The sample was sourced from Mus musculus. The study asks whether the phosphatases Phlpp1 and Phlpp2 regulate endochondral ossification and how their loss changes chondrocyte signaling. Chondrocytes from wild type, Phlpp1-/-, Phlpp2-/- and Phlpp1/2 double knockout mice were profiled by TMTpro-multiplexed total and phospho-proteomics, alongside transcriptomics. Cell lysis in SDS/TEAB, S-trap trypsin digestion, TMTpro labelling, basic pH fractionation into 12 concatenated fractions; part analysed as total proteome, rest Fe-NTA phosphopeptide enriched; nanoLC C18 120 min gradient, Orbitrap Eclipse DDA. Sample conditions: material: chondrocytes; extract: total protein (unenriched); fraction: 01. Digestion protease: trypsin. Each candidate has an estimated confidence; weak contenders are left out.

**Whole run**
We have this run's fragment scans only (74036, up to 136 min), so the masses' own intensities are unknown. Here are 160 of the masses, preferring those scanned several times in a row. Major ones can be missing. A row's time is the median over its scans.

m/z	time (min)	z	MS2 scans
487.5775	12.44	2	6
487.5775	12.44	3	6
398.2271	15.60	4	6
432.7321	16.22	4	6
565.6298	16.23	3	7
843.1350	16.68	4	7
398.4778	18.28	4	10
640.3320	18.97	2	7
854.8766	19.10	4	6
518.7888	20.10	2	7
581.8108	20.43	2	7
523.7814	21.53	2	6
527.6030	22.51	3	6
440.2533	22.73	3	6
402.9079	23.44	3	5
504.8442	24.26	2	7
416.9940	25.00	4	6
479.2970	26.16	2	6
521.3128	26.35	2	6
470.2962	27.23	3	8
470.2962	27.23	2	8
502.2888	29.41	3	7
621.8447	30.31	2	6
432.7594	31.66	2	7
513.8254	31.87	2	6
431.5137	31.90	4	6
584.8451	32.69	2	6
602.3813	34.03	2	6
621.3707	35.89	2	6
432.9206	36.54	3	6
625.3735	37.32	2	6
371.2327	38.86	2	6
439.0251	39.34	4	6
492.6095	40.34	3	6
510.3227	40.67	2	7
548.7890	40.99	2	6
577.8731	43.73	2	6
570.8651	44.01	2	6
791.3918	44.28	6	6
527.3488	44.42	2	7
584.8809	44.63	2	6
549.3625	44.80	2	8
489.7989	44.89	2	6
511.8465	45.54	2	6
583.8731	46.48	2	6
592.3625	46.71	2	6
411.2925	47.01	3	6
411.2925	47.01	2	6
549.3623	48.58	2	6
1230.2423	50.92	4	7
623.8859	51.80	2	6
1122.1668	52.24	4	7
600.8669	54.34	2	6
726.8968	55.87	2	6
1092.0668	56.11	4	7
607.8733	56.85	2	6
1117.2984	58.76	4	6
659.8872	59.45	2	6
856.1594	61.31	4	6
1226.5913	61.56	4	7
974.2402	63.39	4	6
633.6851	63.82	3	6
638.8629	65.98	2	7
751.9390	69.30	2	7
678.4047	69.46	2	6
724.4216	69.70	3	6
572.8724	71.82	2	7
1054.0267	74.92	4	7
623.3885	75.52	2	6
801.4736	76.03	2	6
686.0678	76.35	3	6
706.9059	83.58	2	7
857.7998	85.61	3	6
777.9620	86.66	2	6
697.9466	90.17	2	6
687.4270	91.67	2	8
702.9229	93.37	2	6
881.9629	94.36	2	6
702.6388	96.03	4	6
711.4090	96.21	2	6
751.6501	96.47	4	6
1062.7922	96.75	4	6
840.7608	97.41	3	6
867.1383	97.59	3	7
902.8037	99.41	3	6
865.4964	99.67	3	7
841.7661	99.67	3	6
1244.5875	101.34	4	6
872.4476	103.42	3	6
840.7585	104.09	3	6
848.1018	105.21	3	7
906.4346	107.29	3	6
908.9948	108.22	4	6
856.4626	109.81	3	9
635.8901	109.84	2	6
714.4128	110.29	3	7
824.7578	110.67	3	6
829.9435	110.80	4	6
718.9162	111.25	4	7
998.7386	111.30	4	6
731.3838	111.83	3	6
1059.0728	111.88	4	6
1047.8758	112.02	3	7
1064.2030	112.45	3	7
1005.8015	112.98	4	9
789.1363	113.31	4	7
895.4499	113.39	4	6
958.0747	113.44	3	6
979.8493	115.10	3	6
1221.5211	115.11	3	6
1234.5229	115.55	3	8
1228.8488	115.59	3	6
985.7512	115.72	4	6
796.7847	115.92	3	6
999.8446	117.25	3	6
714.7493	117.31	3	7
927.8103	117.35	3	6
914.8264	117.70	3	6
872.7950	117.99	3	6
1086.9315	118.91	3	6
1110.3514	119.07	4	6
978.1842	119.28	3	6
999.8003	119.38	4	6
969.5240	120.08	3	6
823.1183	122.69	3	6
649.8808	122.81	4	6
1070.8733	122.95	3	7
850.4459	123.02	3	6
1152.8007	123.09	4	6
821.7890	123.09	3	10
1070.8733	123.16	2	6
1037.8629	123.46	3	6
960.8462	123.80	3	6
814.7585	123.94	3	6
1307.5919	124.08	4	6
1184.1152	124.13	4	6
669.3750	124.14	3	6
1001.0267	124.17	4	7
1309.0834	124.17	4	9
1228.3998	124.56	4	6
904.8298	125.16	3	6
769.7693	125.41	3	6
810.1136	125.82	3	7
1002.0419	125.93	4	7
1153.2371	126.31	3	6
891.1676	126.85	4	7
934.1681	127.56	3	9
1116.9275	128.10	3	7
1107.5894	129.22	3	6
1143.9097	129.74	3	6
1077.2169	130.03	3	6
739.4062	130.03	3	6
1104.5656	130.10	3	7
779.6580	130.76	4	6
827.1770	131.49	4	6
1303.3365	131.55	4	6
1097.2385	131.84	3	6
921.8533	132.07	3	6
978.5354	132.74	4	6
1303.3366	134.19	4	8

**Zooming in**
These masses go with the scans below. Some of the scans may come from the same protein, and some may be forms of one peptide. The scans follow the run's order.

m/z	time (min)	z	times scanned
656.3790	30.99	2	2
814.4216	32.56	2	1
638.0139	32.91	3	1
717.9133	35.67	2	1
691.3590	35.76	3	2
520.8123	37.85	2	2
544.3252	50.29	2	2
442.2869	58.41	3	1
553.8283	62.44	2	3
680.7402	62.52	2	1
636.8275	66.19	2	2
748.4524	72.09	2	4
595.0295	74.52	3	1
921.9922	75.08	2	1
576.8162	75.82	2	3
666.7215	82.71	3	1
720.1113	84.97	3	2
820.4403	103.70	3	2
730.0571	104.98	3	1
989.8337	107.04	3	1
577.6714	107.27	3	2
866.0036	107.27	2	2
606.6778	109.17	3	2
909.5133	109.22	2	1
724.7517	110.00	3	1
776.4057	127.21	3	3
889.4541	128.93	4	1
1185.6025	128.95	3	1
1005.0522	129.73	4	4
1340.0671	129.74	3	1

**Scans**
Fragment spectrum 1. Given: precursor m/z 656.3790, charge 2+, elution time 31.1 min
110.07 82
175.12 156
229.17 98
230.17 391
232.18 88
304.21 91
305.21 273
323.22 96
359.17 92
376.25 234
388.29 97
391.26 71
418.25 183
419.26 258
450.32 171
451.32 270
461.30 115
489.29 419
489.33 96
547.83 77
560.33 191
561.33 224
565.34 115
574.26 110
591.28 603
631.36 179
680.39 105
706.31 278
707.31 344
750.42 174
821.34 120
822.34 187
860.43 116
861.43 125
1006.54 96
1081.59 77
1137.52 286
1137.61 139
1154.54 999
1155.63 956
Peak assignments: y1 451.32; y3 680.39; b1 419.26; b3 561.33; b6 861.43; a1 391.26; tag ion 305.21
Putative peptide: (+304.21)-NAAANDK(+304.21) (very likely)
Source protein: Cytoplasmic dynein 1 heavy chain 1 (Dync1h1, Q9JHU4)

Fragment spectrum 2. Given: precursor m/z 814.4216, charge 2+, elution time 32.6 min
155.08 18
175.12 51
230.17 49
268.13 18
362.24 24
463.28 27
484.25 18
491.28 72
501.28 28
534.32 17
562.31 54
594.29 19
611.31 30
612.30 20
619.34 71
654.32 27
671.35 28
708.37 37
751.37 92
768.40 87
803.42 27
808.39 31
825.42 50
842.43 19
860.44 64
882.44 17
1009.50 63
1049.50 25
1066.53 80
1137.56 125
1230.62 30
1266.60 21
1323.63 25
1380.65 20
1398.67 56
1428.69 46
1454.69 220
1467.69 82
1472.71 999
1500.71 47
Peak assignments: y1 175.12; y5 501.28; y7 671.35; y8 768.40; y9 825.42; y11 1009.50; y12 1066.53; y13 1137.56; y14 1266.60; b1 362.24; b2 491.28; b3 562.31; b4 619.34; b6 803.42; b7 860.44; y5-NH3 484.25; y7-NH3 654.32; y8-NH3 751.37; y9-NH3 808.39; y12-NH3 1049.50; b7-H2O 842.43; a2 463.28; a3 534.32; internal-GPP(+15.99) 268.13
Putative peptide: (+304.21)-GEAGPSGPP(+15.99)GPTGAR (likely)
Source protein: Collagen alpha-1(I) chain (Col1a1, P11087), if the peptide is right

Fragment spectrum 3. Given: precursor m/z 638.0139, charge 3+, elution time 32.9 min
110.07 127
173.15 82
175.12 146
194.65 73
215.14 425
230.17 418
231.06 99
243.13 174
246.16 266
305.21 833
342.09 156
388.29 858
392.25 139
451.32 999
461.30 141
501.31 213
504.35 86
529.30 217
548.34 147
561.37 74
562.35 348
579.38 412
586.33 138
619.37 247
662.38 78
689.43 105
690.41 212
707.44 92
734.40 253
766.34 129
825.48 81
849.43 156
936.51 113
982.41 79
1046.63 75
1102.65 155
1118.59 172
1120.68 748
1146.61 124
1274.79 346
Peak assignments: y1 451.32; y2 579.38; y3 707.44; y5 936.51; b2 243.13; y2-H2O 561.37; y2-NH3 562.35; y3-H2O 689.43; y3-NH3 690.41; a2 215.14; internal-DAK(+304.21) 619.37; internal-K(+304.21)DN 662.38; internal-DDAK(+304.21) 734.40; tag ion 305.21
Putative peptide: LEDDAK(+304.21)DNQQK(+304.21) (near certain)
Source protein: Cytoplasmic dynein 1 heavy chain 1 (Dync1h1, Q9JHU4)

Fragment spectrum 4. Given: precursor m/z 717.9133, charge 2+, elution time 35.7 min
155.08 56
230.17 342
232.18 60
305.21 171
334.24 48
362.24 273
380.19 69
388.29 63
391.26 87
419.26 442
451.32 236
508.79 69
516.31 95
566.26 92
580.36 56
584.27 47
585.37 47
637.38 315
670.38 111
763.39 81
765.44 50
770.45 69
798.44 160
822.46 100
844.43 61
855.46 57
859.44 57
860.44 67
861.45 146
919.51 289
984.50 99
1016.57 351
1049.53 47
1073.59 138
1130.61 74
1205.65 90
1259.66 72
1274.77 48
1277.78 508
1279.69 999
Peak assignments: y1 451.32; y2 580.36; y3 637.38; y4 765.44; y5 822.46; y6 919.51; y7 1016.57; y7²⁺ 508.79; y8 1073.59; b1 362.24; b2 419.26; b3 516.31; b5 670.38; b6 798.44; b7 855.46; b8 984.50; a1 334.24; a2 391.26; a6 770.45; internal-GP 155.08; internal-PPGQ 380.19; internal-PPGQGE 566.26; tag ion 305.21
Putative peptide: (+304.21)-GGPPGQGEK(+304.21) (near certain)
Source protein: Ribosome biogenesis regulatory protein homolog (Rrs1, Q9CYH6)

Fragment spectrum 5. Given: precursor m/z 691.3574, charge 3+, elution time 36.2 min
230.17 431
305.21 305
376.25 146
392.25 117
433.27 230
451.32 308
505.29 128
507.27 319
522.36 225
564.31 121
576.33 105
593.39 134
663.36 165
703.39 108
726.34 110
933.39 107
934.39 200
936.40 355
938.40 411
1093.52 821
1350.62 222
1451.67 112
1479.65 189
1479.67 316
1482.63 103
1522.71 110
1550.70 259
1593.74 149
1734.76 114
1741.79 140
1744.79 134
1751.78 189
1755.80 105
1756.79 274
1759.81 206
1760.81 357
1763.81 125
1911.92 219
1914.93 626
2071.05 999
Peak assignments: y1 451.32; y2 522.36; y3 593.39; b1 433.27; b2 564.31; b6 1093.52; b8 1350.62; b9 1479.67; b10 1550.70; b3-NH3 703.39; a9 1451.67; a10 1522.71; tag ion 305.21
Putative peptide: (+304.21)-QMREEDQEEAAK(+304.21) (near certain)
Source protein: Ribosome biogenesis regulatory protein homolog (Rrs1, Q9CYH6)

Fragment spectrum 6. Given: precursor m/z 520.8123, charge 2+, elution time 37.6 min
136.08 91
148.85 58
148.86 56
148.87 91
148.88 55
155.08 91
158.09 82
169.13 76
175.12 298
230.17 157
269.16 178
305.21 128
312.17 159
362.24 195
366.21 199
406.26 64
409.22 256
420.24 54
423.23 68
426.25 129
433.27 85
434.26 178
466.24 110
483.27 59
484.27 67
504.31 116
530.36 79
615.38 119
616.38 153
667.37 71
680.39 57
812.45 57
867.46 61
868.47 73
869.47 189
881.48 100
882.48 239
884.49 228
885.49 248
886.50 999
Peak assignments: y1 175.12; y4 426.25; y5 483.27; b1 362.24; b4 615.38; y1-NH3 158.09; y3-NH3 312.17; y4-NH3 409.22; y5-NH3 466.24; a3 530.36; tag ion 305.21
Putative peptide: (+304.21)-GPVGPPGR (near certain)
Source protein: Collagen alpha-1(I) chain (Col1a1, P11087) (or a close relative)

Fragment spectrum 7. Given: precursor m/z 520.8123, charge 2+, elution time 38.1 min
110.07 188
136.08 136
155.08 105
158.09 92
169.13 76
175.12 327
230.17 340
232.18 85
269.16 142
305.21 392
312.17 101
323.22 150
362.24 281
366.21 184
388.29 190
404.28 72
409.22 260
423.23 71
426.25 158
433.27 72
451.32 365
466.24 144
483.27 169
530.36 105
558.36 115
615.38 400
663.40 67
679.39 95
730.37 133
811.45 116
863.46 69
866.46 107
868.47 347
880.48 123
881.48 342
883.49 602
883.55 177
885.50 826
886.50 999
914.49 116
Same precursor as scan 6. Shared peaks include scan 6's b1, b4, y1, y4 and y5.
Peak assignments: y1 175.12; y4 426.25; y5 483.27; y7 679.39; b1 362.24; b3 558.36; b4 615.38; y1-NH3 158.09; y3-NH3 312.17; y4-NH3 409.22; y5-NH3 466.24; a3 530.36; tag ion 305.21
Putative peptide: (+304.21)-GPVGPPGR (near certain)
Source protein: Collagen alpha-1(I) chain (Col1a1, P11087) (or a close relative)

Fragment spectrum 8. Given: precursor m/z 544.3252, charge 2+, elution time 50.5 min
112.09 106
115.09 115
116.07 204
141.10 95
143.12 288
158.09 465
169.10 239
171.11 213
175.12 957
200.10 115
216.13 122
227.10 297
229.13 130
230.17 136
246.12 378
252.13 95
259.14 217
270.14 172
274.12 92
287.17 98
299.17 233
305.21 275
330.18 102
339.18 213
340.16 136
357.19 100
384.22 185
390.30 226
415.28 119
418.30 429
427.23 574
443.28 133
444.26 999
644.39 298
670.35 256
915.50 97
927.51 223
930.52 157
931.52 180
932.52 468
Peak assignments: y1 175.12; y4 444.26; y6 670.35; b1 418.30; b3 644.39; y1-NH3 158.09; y2-NH3 259.14; y3-NH3 330.18; y4-NH3 427.23; a1 390.30; internal-PA-CO 141.10; internal-PA 169.10; internal-PE 227.10; internal-PAT-H2O 252.13; internal-PAT 270.14; R-NH3 immonium 112.09; tag ion 305.21
Putative peptide: (+304.21)-LPEPATR (toss-up)
Source protein: Ribosome biogenesis regulatory protein homolog (Rrs1, Q9CYH6), if the peptide is right

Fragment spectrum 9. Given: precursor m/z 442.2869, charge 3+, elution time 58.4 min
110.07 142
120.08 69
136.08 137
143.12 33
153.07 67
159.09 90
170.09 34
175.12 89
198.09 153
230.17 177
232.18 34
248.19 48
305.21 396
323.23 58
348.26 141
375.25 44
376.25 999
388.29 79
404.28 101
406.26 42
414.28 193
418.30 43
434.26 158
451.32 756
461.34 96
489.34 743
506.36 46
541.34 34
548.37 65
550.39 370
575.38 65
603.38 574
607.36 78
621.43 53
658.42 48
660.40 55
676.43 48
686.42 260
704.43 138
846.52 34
Peak assignments: y1 451.32; y2 550.39; y3 621.43; b1 376.25; b2 489.34; b3 603.38; b4 704.43; b4-H2O 686.42; a1 348.26; a2 461.34; a3 575.38; a4 676.43; tag ion 305.21
Putative peptide: (+304.21)-AINTAVK(+304.21) (near certain)
Source protein: Cytoplasmic dynein 1 heavy chain 1 (Dync1h1, Q9JHU4)

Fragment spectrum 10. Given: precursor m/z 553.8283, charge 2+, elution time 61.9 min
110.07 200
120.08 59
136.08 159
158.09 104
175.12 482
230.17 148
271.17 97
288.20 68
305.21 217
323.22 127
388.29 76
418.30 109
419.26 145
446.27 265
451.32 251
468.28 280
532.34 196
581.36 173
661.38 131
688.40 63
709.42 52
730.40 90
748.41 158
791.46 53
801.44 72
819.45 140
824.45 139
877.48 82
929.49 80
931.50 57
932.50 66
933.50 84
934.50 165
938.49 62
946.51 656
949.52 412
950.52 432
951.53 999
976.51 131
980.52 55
Peak assignments: y1 175.12; y2 288.20; y4 446.27; y6 688.40; b1 419.26; b2 532.34; b3 661.38; b4 748.41; b5 819.45; y1-NH3 158.09; y2-NH3 271.17; b4-H2O 730.40; b5-H2O 801.44; a5 791.46; tag ion 305.21
Putative peptide: (+304.21)-NLESALR (near certain)
Source protein: Cytoplasmic dynein 1 heavy chain 1 (Dync1h1, Q9JHU4)

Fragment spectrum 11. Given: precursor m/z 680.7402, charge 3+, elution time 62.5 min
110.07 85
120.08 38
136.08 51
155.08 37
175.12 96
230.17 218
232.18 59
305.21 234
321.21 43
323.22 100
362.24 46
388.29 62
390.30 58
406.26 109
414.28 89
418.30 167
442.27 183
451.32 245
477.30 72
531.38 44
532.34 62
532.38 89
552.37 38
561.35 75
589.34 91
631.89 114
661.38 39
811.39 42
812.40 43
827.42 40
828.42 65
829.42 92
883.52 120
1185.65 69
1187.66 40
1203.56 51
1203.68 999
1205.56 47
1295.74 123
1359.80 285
Peak assignments: y1 451.32; b1 442.27; b2 589.34; a1 414.28; a2 561.35; H immonium 110.07; F immonium 120.08; tag ion 305.21
Putative peptide: (+304.21)-HFPNIDK(+304.21)EK(+304.21) (very likely)
Source protein: Cytoplasmic dynein 1 heavy chain 1 (Dync1h1, Q9JHU4)

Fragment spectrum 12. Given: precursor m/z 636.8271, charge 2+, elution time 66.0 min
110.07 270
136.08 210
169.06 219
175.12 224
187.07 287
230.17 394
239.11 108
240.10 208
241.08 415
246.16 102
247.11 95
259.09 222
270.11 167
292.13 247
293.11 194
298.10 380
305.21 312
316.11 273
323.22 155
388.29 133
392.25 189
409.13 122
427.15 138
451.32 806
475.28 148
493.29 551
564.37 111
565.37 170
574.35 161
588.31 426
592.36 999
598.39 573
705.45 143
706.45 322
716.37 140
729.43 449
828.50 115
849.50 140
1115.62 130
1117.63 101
Peak assignments: y1 451.32; y2 598.39; y3 729.43; y4 828.50; b2 187.07; b3 316.11; b2-H2O 169.06; b3-H2O 298.10; b4-H2O 427.15; tag ion 305.21
Putative peptide: EGEEVMFK(+304.21) (near certain)
Source protein: Cytoplasmic dynein 1 heavy chain 1 (Dync1h1, Q9JHU4)

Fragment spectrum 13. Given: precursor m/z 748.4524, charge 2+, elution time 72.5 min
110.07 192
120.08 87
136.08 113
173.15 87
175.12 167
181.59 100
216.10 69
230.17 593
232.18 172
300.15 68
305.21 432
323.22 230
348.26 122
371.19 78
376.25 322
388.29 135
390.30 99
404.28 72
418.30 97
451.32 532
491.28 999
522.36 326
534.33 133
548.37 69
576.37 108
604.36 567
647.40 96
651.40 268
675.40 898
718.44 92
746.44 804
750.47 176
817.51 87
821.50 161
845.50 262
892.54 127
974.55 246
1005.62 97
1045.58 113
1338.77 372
Peak assignments: y1 451.32; y2 522.36; y3 651.40; y4 750.47; y5 821.50; y6 892.54; y7 1005.62; b1 376.25; b2 491.28; b3 604.36; b4 675.40; b5 746.44; b6 845.50; b7 974.55; b8 1045.58; a1 348.26; a3 576.37; a4 647.40; a5 718.44; a6 817.51; internal-DLA 300.15; internal-DLAA 371.19; tag ion 305.21
Putative peptide: (+304.21)-ADLAAVEAK(+304.21) (near certain)
Source protein: Cytoplasmic dynein 1 heavy chain 1 (Dync1h1, Q9JHU4)

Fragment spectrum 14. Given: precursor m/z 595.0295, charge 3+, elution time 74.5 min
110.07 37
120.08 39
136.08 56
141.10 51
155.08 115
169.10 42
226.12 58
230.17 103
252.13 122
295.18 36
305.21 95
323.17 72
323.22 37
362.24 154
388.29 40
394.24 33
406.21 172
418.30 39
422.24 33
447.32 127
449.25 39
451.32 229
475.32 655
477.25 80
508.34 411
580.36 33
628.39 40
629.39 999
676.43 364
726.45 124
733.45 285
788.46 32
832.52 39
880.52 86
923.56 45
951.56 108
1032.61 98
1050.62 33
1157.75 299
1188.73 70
Peak assignments: y1 451.32; y2 508.34; y4 676.43; y5 733.45; y6 832.52; b1 362.24; b2 475.32; b4 629.39; b5 726.45; b7 880.52; b8 951.56; b9 1050.62; b9-H2O 1032.61; a2 447.32; a8 923.56; internal-PA-CO 141.10; internal-PG 155.08; internal-PA 169.10; internal-PGA 226.12; internal-PGP 252.13; internal-PPGA 323.17; internal-PGPPG 406.21; internal-PPGAV 422.24; internal-PGPPGA 477.25; tag ion 305.21
Putative peptide: (+304.21)-GLPGPPGAVGPAGK(+304.21) (near certain)
Source protein: Collagen alpha-1(I) chain (Col1a1, P11087)

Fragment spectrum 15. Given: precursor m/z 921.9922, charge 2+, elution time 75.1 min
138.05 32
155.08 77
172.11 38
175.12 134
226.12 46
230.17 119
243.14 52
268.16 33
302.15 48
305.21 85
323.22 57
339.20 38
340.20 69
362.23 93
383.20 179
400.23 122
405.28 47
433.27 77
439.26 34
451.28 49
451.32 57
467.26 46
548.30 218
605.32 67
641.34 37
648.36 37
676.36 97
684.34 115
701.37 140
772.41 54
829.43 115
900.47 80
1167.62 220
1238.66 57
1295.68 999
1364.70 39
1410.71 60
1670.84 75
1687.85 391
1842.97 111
Peak assignments: y1 175.12; y4 400.23; y7 701.37; y8 772.41; y9 829.43; y10 900.47; y13 1167.62; y14 1238.66; y15 1295.68; y16 1410.71; b1 362.23; b2 433.27; b3 548.30; b4 605.32; b5 676.36; y4-NH3 383.20; y7-NH3 684.34; a2 405.28; a5 648.36; precursor 1842.97; internal-PG 155.08; internal-GAP 226.12; internal-PGI 268.16; internal-PGF 302.15; internal-APGI 339.20; internal-PGIAGA 467.26; tag ion 305.21
Putative peptide: (+304.21)-GAN(+0.98)GAPGIAGAPGFPGAR (near certain)
Source protein: Collagen alpha-1(I) chain (Col1a1, P11087)

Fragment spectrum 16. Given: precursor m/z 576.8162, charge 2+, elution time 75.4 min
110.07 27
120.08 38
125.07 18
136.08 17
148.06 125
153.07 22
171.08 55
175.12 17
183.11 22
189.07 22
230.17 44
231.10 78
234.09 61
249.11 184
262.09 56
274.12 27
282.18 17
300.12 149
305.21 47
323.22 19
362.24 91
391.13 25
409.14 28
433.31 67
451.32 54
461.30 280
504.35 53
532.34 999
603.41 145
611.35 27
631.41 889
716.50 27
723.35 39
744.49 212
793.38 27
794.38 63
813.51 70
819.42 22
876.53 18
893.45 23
Peak assignments: y1 148.06; y2 249.11; y3 409.14; b1 362.24; b2 461.30; b3 532.34; b4 631.41; b5 744.49; y2-H2O 231.10; y3-H2O 391.13; a2 433.31; a3 504.35; a4 603.41; a5 716.50; internal-C(+57.02)T-CO 234.09; internal-C(+57.02)T 262.09; internal-LC(+57.02) 274.12; tag ion 305.21
Putative peptide: (+304.21)-GVAVLC(+57.02)TE (near certain)
Source protein: Cytoplasmic dynein 1 heavy chain 1 (Dync1h1, Q9JHU4)

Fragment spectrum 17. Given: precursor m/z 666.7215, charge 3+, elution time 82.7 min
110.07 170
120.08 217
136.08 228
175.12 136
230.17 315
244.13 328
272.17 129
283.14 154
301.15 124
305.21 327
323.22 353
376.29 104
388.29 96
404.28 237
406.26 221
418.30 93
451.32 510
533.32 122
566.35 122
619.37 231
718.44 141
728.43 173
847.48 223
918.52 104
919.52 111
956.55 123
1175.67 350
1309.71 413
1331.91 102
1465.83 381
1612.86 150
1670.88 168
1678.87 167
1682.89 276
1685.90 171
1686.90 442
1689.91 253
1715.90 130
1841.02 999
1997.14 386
Peak assignments: -
Putative peptide: no confident match

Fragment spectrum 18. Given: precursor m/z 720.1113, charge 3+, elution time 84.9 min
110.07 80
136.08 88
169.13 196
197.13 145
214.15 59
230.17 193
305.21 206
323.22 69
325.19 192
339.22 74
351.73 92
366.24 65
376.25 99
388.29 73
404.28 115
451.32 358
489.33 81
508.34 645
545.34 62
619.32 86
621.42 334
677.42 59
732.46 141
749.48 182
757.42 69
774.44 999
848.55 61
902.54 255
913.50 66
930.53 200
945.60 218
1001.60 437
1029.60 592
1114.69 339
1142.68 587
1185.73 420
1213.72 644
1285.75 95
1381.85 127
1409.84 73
Peak assignments: y1 451.32; y2 508.34; y3 621.42; y4 749.48; y5 848.55; y6 945.60; b4 774.44; b6 930.53; b7 1029.60; b8 1142.68; b9 1213.72; b11 1409.84; y4-NH3 732.46; b2-NH3 545.34; b4-NH3 757.42; b6-NH3 913.50; a6 902.54; a7 1001.60; a8 1114.69; a9 1185.73; a11 1381.85; internal-PV-CO 169.13; internal-PV 197.13; internal-PVQ 325.19; tag ion 305.21
Putative peptide: (+304.21)-RTPN(+0.98)GVVLAPVQLGK(+304.21) (near certain)
Source protein: Cytoplasmic dynein 1 heavy chain 1 (Dync1h1, Q9JHU4)

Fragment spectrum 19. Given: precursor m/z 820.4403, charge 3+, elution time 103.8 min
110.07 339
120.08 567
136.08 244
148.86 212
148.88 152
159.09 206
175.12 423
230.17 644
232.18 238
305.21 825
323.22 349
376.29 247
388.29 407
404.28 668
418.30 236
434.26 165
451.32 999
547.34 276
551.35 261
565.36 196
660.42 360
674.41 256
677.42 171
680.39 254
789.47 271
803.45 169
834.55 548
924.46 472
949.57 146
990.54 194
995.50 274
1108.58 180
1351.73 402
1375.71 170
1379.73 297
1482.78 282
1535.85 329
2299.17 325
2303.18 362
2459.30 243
Peak assignments: y1 175.12; y4 834.55; y5 949.57; y8 1351.73; y10 1535.85; b1 404.28; b2 551.35; b3 680.39; b5 924.46; b6 995.50; b7 1108.58; a1 376.29; precursor 2459.30; F immonium 120.08; W immonium 159.09; tag ion 305.21
Putative peptide: (+304.21)-VFEEDALSWEDK(+304.21)LNR (near certain)
Source protein: Cytoplasmic dynein 1 heavy chain 1 (Dync1h1, Q9JHU4)

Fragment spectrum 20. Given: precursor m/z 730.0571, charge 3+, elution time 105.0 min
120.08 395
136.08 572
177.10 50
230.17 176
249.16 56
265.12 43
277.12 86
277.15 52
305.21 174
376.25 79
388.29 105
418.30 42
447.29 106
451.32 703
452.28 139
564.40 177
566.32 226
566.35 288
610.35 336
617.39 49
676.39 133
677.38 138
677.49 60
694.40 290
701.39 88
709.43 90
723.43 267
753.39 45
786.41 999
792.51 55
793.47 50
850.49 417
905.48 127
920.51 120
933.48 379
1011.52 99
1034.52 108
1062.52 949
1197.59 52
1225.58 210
Peak assignments: y1 451.32; y2 566.35; y3 694.40; y4 793.47; y5 850.49; b1 452.28; b2 566.32; b4 786.41; b5 933.48; b6 1062.52; b7 1225.58; y3-H2O 676.39; y3-NH3 677.38; a3 701.39; a5 905.48; a6 1034.52; a7 1197.59; internal-YL-CO 249.16; internal-FE 277.12; internal-YL 277.15; F immonium 120.08; Y immonium 136.08; tag ion 305.21
Putative peptide: (+304.21)-FNYGFEYLGVQDK(+304.21) (near certain)
Source protein: Cytoplasmic dynein 1 heavy chain 1 (Dync1h1, Q9JHU4)

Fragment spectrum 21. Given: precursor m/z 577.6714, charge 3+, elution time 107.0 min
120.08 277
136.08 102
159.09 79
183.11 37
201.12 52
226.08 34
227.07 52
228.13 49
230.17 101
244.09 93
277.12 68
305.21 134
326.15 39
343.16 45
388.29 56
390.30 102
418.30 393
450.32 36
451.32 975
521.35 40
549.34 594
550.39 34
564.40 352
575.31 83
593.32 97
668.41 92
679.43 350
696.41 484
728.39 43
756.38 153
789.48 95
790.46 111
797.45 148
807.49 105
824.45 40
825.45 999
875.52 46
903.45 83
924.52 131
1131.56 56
Peak assignments: y1 451.32; y2 564.40; y3 679.43; y4 807.49; b1 418.30; b2 549.34; b3 696.41; b4 825.45; b5 924.52; y4-H2O 789.48; y4-NH3 790.46; a1 390.30; a2 521.35; a3 668.41; a4 797.45; internal-VQ 228.13; internal-QD 244.09; internal-FE 277.12; internal-VQD 343.16; F immonium 120.08; tag ion 305.21
Putative peptide: (+304.21)-IMFEVQDLK(+304.21) (near certain)
Source protein: Cytoplasmic dynein 1 heavy chain 1 (Dync1h1, Q9JHU4)

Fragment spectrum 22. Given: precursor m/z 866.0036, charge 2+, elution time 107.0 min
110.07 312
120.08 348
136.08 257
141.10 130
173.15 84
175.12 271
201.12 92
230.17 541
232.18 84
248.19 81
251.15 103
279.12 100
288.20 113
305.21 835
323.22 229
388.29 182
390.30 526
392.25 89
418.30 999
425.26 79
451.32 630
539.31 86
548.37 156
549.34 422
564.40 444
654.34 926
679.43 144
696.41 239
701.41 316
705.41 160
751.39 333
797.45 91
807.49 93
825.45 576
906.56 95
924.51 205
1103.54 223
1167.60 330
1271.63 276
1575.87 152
Same neutral mass as scan 21, at another charge and at about the same time. Shared peaks include scan 21's b2, b3, b4, b5, y1, y2, y3 and y4.
Peak assignments: y1 451.32; y2 564.40; y3 679.43; y4 807.49; y5 906.56; b1 418.30; b2 549.34; b3 696.41; b4 825.45; b5 924.51; b7 1167.60; a1 390.30; a4 797.45; internal-MF 279.12; F immonium 120.08; tag ion 305.21
Putative peptide: (+304.21)-IMFEVQDLK(+304.21) (near certain)
Source protein: Cytoplasmic dynein 1 heavy chain 1 (Dync1h1, Q9JHU4)

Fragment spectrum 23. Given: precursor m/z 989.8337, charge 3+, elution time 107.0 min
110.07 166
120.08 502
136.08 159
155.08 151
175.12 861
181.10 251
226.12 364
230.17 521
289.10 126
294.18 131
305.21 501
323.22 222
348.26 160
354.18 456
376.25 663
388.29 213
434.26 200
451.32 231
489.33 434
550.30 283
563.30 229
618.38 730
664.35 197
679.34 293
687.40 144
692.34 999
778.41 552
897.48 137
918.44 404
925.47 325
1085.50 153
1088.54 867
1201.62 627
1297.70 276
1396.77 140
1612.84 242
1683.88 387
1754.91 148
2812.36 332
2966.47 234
Peak assignments: y1 175.12; y4 550.30; y5 679.34; y8 1297.70; y9 1396.77; y11 1612.84; y12 1683.88; y13 1754.91; b1 376.25; b2 489.33; b3 618.38; b4 778.41; b5 925.47; b6 1085.50; a1 348.26; a5 897.48; internal-C(+57.02)Q 289.10; F immonium 120.08; tag ion 305.21
Putative peptide: (+304.21)-ALEC(+57.02)FC(+57.02)QAASEVGK(+304.21)EEFLDR (near certain)
Source protein: Nuclear pore complex protein Nup160 (Nup160, Q9Z0W3)

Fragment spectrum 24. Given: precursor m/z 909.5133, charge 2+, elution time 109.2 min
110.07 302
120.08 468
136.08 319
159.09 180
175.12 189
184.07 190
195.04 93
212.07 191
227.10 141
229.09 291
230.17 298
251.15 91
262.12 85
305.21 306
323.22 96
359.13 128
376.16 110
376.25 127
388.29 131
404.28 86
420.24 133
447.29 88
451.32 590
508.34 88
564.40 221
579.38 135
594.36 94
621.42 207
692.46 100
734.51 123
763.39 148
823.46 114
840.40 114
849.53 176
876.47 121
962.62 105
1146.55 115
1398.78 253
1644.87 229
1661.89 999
Peak assignments: y1 175.12; y11 1398.78; b1 420.24; b4 763.39; b5 876.47; W immonium 159.09; tag ion 305.21
Putative peptide: (+304.21)-DNTQLLINQLWR (very likely)
Source protein: Ribosome biogenesis regulatory protein homolog (Rrs1, Q9CYH6)

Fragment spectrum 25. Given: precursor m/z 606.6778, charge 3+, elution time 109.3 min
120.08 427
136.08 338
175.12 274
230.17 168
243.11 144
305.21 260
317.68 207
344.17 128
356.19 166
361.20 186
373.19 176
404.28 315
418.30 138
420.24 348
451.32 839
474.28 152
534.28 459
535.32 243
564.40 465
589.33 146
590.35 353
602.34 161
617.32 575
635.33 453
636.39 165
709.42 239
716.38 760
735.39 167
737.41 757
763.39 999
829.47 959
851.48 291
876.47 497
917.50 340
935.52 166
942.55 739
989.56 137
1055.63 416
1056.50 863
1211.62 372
The same neutral mass as scan 24, at another charge and at about the same time. The peaks in common include that scan's b1, b4, b5 and y1.
Peak assignments: y1 175.12; y2 361.20; y3 474.28; y4 602.34; y5 716.38; y6 829.47; y7 942.55; y8 1055.63; b1 420.24; b2 534.28; b3 635.33; b4 763.39; b5 876.47; b6 989.56; y2-NH3 344.17; b3-H2O 617.32; a4 735.39; internal-NQ 243.11; internal-INQ 356.19; tag ion 305.21
Putative peptide: (+304.21)-DNTQLLINQLWR (near certain)
Source protein: Ribosome biogenesis regulatory protein homolog (Rrs1, Q9CYH6)

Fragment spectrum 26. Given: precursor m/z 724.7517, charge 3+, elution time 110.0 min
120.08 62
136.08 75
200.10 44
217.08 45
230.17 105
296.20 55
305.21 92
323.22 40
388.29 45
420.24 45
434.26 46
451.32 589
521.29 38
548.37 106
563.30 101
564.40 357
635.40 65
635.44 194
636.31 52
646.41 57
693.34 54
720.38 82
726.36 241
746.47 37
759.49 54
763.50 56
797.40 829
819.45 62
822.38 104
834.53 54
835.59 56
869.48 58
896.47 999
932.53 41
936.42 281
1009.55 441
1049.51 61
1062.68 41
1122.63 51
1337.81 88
Peak assignments: y1 451.32; y2 564.40; y3 635.44; y4 763.50; y5 834.53; b1 434.26; b2 563.30; b3 726.36; b4 797.40; b5 896.47; b6 1009.55; b7 1122.63; y4-NH3 746.47; internal-AQ 200.10; internal-SE 217.08; Y immonium 136.08; tag ion 305.21
Putative peptide: (+304.21)-EEYAVLISEAQAIK(+304.21) (near certain)
Source protein: Cytoplasmic dynein 1 heavy chain 1 (Dync1h1, Q9JHU4)

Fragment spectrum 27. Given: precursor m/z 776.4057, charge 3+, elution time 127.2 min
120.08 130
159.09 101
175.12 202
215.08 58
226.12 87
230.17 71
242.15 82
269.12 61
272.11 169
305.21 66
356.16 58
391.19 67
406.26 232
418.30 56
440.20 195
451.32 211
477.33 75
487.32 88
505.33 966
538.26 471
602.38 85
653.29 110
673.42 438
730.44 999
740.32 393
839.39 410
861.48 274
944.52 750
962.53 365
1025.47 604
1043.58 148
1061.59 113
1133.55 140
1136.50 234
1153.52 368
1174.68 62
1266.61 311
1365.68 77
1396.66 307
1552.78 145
Peak assignments: y1 175.12; y3 391.19; y4 538.26; y5 653.29; y6 740.32; y7 839.39; y8 1025.47; y9 1153.52; y10 1266.61; y11 1365.68; b1 406.26; b2 505.33; b3 602.38; b4 673.42; b5 730.44; b6 861.48; b7 962.53; b8 1061.59; b9 1174.68; y9-NH3 1136.50; b2-H2O 487.32; b7-H2O 944.52; b8-H2O 1043.58; a2 477.33; internal-PAG 226.12; internal-IQ 242.15; F immonium 120.08; W immonium 159.09; tag ion 305.21
Putative peptide: (+304.21)-TVPAGMTVIQWVSDFSER (near certain)
Source protein: Cytoplasmic dynein 1 heavy chain 1 (Dync1h1, Q9JHU4)

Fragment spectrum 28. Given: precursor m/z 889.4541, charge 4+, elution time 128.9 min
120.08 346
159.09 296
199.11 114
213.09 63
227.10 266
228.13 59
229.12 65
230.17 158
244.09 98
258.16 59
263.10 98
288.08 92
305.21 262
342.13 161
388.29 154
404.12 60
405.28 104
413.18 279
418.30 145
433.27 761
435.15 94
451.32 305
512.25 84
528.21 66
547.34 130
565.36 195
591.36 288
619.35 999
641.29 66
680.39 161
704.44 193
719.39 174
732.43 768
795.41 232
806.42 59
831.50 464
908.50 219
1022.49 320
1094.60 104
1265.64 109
Peak assignments: y1 451.32; y2 565.36; y3 680.39; y4 795.41; y5 908.50; y7 1094.60; b1 433.27; b2 619.35; b3 732.43; b4 831.50; b8 1265.64; a1 405.28; a2 591.36; a3 704.44; internal-PE-CO 199.11; internal-DP 213.09; internal-PE 227.10; internal-NL 228.13; internal-VE 229.12; internal-EN 244.09; internal-FD 263.10; internal-DGD 288.08; internal-DPE 342.13; internal-PEW 413.18; internal-FDGD 435.15; internal-PEWV 512.25; internal-DPEW 528.21; internal-PEWVE 641.29; F immonium 120.08; W immonium 159.09; tag ion 305.21
Putative peptide: (+304.21)-QWIVFDGDVDPEWVENLNSVLDDNK(+304.21) (very likely)
Source protein: Cytoplasmic dynein 1 heavy chain 1 (Dync1h1, Q9JHU4)

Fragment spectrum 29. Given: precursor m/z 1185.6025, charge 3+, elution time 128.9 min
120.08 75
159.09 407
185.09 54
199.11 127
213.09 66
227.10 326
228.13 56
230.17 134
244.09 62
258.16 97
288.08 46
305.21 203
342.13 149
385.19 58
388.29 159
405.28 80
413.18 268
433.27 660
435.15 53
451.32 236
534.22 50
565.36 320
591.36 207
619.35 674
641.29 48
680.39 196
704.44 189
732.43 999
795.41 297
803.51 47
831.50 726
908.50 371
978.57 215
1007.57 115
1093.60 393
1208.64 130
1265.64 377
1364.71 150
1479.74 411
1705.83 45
The same neutral mass as scan 28, at another charge and at about the same time. Shared peaks include scan 28's b3, b4, b8, y1, y2, y3, y4 and y5.
Peak assignments: y1 451.32; y2 565.36; y3 680.39; y4 795.41; y5 908.50; y6 1007.57; y8 1208.64; b1 433.27; b2 619.35; b3 732.43; b4 831.50; b5 978.57; b6 1093.60; b8 1265.64; b9 1364.71; b10 1479.74; b12 1705.83; a1 405.28; a2 591.36; a3 704.44; a4 803.51; internal-DP-CO 185.09; internal-PE-CO 199.11; internal-DP 213.09; internal-PE 227.10; internal-NL 228.13; internal-EN 244.09; internal-DGD 288.08; internal-DPE 342.13; internal-PEW 413.18; internal-FDGD 435.15; internal-PEWVE 641.29; F immonium 120.08; W immonium 159.09; tag ion 305.21
Putative peptide: (+304.21)-QWIVFDGDVDPEWVENLNSVLDDNK(+304.21) (near certain)
Source protein: Cytoplasmic dynein 1 heavy chain 1 (Dync1h1, Q9JHU4)

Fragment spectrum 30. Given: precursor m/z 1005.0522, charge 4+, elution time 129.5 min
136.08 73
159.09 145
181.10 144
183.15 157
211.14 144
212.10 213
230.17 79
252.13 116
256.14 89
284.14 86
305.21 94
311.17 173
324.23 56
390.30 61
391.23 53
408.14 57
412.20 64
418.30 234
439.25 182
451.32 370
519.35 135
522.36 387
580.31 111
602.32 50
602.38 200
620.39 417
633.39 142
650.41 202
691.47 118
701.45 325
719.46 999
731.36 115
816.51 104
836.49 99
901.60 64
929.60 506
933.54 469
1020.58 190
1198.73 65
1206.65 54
Peak assignments: y1 451.32; y2 522.36; y3 650.41; y4 836.49; y5 933.54; y6 1020.58; y7 1206.65; b1 418.30; b2 519.35; b3 620.39; b4 719.46; b5 816.51; b6 929.60; b9 1198.73; y3-NH3 633.39; b3-H2O 602.38; b4-H2O 701.45; a1 390.30; a4 691.47; a6 901.60; internal-PL-CO 183.15; internal-PL 211.14; internal-PN 212.10; internal-PW-CO 256.14; internal-PW 284.14; internal-PNV 311.17; internal-PII 324.23; internal-DYE 408.14; internal-PWQ 412.20; internal-PIID 439.25; internal-PTAPNV 580.31; internal-PIIDY 602.32; internal-PIIDYE 731.36; Y immonium 136.08; W immonium 159.09; tag ion 305.21
Putative peptide: (+304.21)-ITTVPLPTAPNVPIIDYEVSISGEWSPWQAK(+304.21) (very likely)
Source protein: Cytoplasmic dynein 1 heavy chain 1 (Dync1h1, Q9JHU4)

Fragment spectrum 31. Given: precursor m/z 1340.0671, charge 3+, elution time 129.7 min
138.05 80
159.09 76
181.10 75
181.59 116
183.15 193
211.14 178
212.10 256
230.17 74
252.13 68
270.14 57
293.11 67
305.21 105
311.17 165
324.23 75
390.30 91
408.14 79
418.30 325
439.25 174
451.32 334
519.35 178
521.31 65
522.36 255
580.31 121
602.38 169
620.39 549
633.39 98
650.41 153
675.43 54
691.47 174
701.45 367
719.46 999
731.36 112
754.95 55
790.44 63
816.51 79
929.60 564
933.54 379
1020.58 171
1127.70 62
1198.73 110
Peak assignments: y1 451.32; y2 522.36; y3 650.41; y5 933.54; y6 1020.58; b1 418.30; b2 519.35; b3 620.39; b4 719.46; b5 816.51; b6 929.60; b8 1127.70; b9 1198.73; y3-NH3 633.39; b3-H2O 602.38; b4-H2O 701.45; a1 390.30; a4 691.47; internal-PL-CO 183.15; internal-PL 211.14; internal-PN 212.10; internal-PTA-H2O 252.13; internal-PTA 270.14; internal-YE 293.11; internal-PNV 311.17; internal-PII 324.23; internal-DYE 408.14; internal-PIID 439.25; internal-PNVPI 521.31; internal-PTAPNV 580.31; internal-PIIDYE 731.36; W immonium 159.09; tag ion 305.21
Putative peptide: (+304.21)-ITTVPLPTAPNVPIIDYEVSISGEWSPWQAK(+304.21) at M+1 (very likely)
Source protein: Cytoplasmic dynein 1 heavy chain 1 (Dync1h1, Q9JHU4)

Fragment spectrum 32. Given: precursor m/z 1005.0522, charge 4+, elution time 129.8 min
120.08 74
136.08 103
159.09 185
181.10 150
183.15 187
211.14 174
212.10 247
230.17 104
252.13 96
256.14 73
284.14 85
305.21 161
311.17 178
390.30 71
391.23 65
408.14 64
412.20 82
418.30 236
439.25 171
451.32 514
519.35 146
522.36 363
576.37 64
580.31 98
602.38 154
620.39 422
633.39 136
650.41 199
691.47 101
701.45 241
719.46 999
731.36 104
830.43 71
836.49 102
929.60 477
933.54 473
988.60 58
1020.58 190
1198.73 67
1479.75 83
Same precursor as scan 30 and at about the same time. Shared peaks include that scan's b6, b9, y1, y2, y3, y4, y5 and y6.
Peak assignments: y1 451.32; y2 522.36; y3 650.41; y4 836.49; y5 933.54; y6 1020.58; y10 1479.75; b1 418.30; b2 519.35; b3 620.39; b4 719.46; b6 929.60; b9 1198.73; y3-NH3 633.39; b3-H2O 602.38; b4-H2O 701.45; a1 390.30; a4 691.47; internal-PL-CO 183.15; internal-PL 211.14; internal-PN 212.10; internal-PW-CO 256.14; internal-PW 284.14; internal-PNV 311.17; internal-DYE 408.14; internal-PWQ 412.20; internal-PIID 439.25; internal-PTAPNV 580.31; internal-PIIDYE 731.36; Y immonium 136.08; W immonium 159.09; tag ion 305.21
Putative peptide: (+304.21)-ITTVPLPTAPNVPIIDYEVSISGEWSPWQAK(+304.21) (very likely)
Source protein: Cytoplasmic dynein 1 heavy chain 1 (Dync1h1, Q9JHU4)

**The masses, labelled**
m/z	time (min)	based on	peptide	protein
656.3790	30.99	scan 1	(+304.21)-NAAANDK(+304.21)	Dync1h1
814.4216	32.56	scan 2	(+304.21)-GEAGPSGPP(+15.99)GPTGAR (uncertain)	Col1a1, if the peptide is right
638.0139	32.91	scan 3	LEDDAK(+304.21)DNQQK(+304.21)	Dync1h1
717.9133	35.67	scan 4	(+304.21)-GGPPGQGEK(+304.21)	Rrs1
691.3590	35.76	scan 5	(+304.21)-QMREEDQEEAAK(+304.21)	Rrs1
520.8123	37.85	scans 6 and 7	(+304.21)-GPVGPPGR	Col1a1 (or a close relative)
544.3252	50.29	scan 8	(+304.21)-LPEPATR (uncertain)	Rrs1, if the peptide is right
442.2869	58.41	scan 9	(+304.21)-AINTAVK(+304.21)	Dync1h1
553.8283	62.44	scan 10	(+304.21)-NLESALR	Dync1h1
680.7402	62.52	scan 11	(+304.21)-HFPNIDK(+304.21)EK(+304.21)	Dync1h1
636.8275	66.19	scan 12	EGEEVMFK(+304.21)	Dync1h1
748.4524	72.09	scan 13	(+304.21)-ADLAAVEAK(+304.21)	Dync1h1
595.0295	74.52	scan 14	(+304.21)-GLPGPPGAVGPAGK(+304.21)	Col1a1
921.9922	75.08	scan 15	(+304.21)-GAN(+0.98)GAPGIAGAPGFPGAR	Col1a1
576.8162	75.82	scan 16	(+304.21)-GVAVLC(+57.02)TE	Dync1h1
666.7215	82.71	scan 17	unknown	-
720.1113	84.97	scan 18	(+304.21)-RTPN(+0.98)GVVLAPVQLGK(+304.21)	Dync1h1
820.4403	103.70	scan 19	(+304.21)-VFEEDALSWEDK(+304.21)LNR	Dync1h1
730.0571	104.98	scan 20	(+304.21)-FNYGFEYLGVQDK(+304.21)	Dync1h1
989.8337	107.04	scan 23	(+304.21)-ALEC(+57.02)FC(+57.02)QAASEVGK(+304.21)EEFLDR	Nup160
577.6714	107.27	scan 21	(+304.21)-IMFEVQDLK(+304.21)	Dync1h1
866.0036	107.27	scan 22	(+304.21)-IMFEVQDLK(+304.21)	Dync1h1
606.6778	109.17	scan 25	(+304.21)-DNTQLLINQLWR	Rrs1
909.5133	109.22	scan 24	(+304.21)-DNTQLLINQLWR	Rrs1
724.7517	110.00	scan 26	(+304.21)-EEYAVLISEAQAIK(+304.21)	Dync1h1
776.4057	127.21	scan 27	(+304.21)-TVPAGMTVIQWVSDFSER	Dync1h1
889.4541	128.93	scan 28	(+304.21)-QWIVFDGDVDPEWVENLNSVLDDNK(+304.21)	Dync1h1
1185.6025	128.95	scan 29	(+304.21)-QWIVFDGDVDPEWVENLNSVLDDNK(+304.21)	Dync1h1
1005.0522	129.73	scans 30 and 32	(+304.21)-ITTVPLPTAPNVPIIDYEVSISGEWSPWQAK(+304.21)	Dync1h1
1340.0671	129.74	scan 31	(+304.21)-ITTVPLPTAPNVPIIDYEVSISGEWSPWQAK(+304.21) at M+1	Dync1h1

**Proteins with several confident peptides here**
- Scans 1, 3, 9, 10, 11, 12, 13, 16, 18, 19, 20, 21, 22, 26, 27, 28, 29, 30, 31 and 32: 16 peptides of Cytoplasmic dynein 1 heavy chain 1 (Dync1h1, Q9JHU4). These scans cover residues 1513-1527, 1678-1685, 1864-1876, 2297-2321, 2339-2347, 2519-2549, 2641-2655, 2855-2863, 3231-3237, 3417-3427, 3447-3469, 3620-3626, 4081-4087, 4466-4483 and 4637-4644 of its 4644 residues.
- Scans 4, 5, 24 and 25: 3 peptides of Ribosome biogenesis regulatory protein homolog (Rrs1, Q9CYH6). These scans cover residues 67-78, 291-302 and 325-333 of its 365 residues. Scan 8 may belong here too.
- Scans 6, 7, 14 and 15: 3 peptides of Collagen alpha-1(I) chain (Col1a1, P11087). These scans cover residues 114-121, 387-404 and 588-601 of its 1453 residues. 1 of the peptides could also come from a close relative. Scan 2 may belong here too.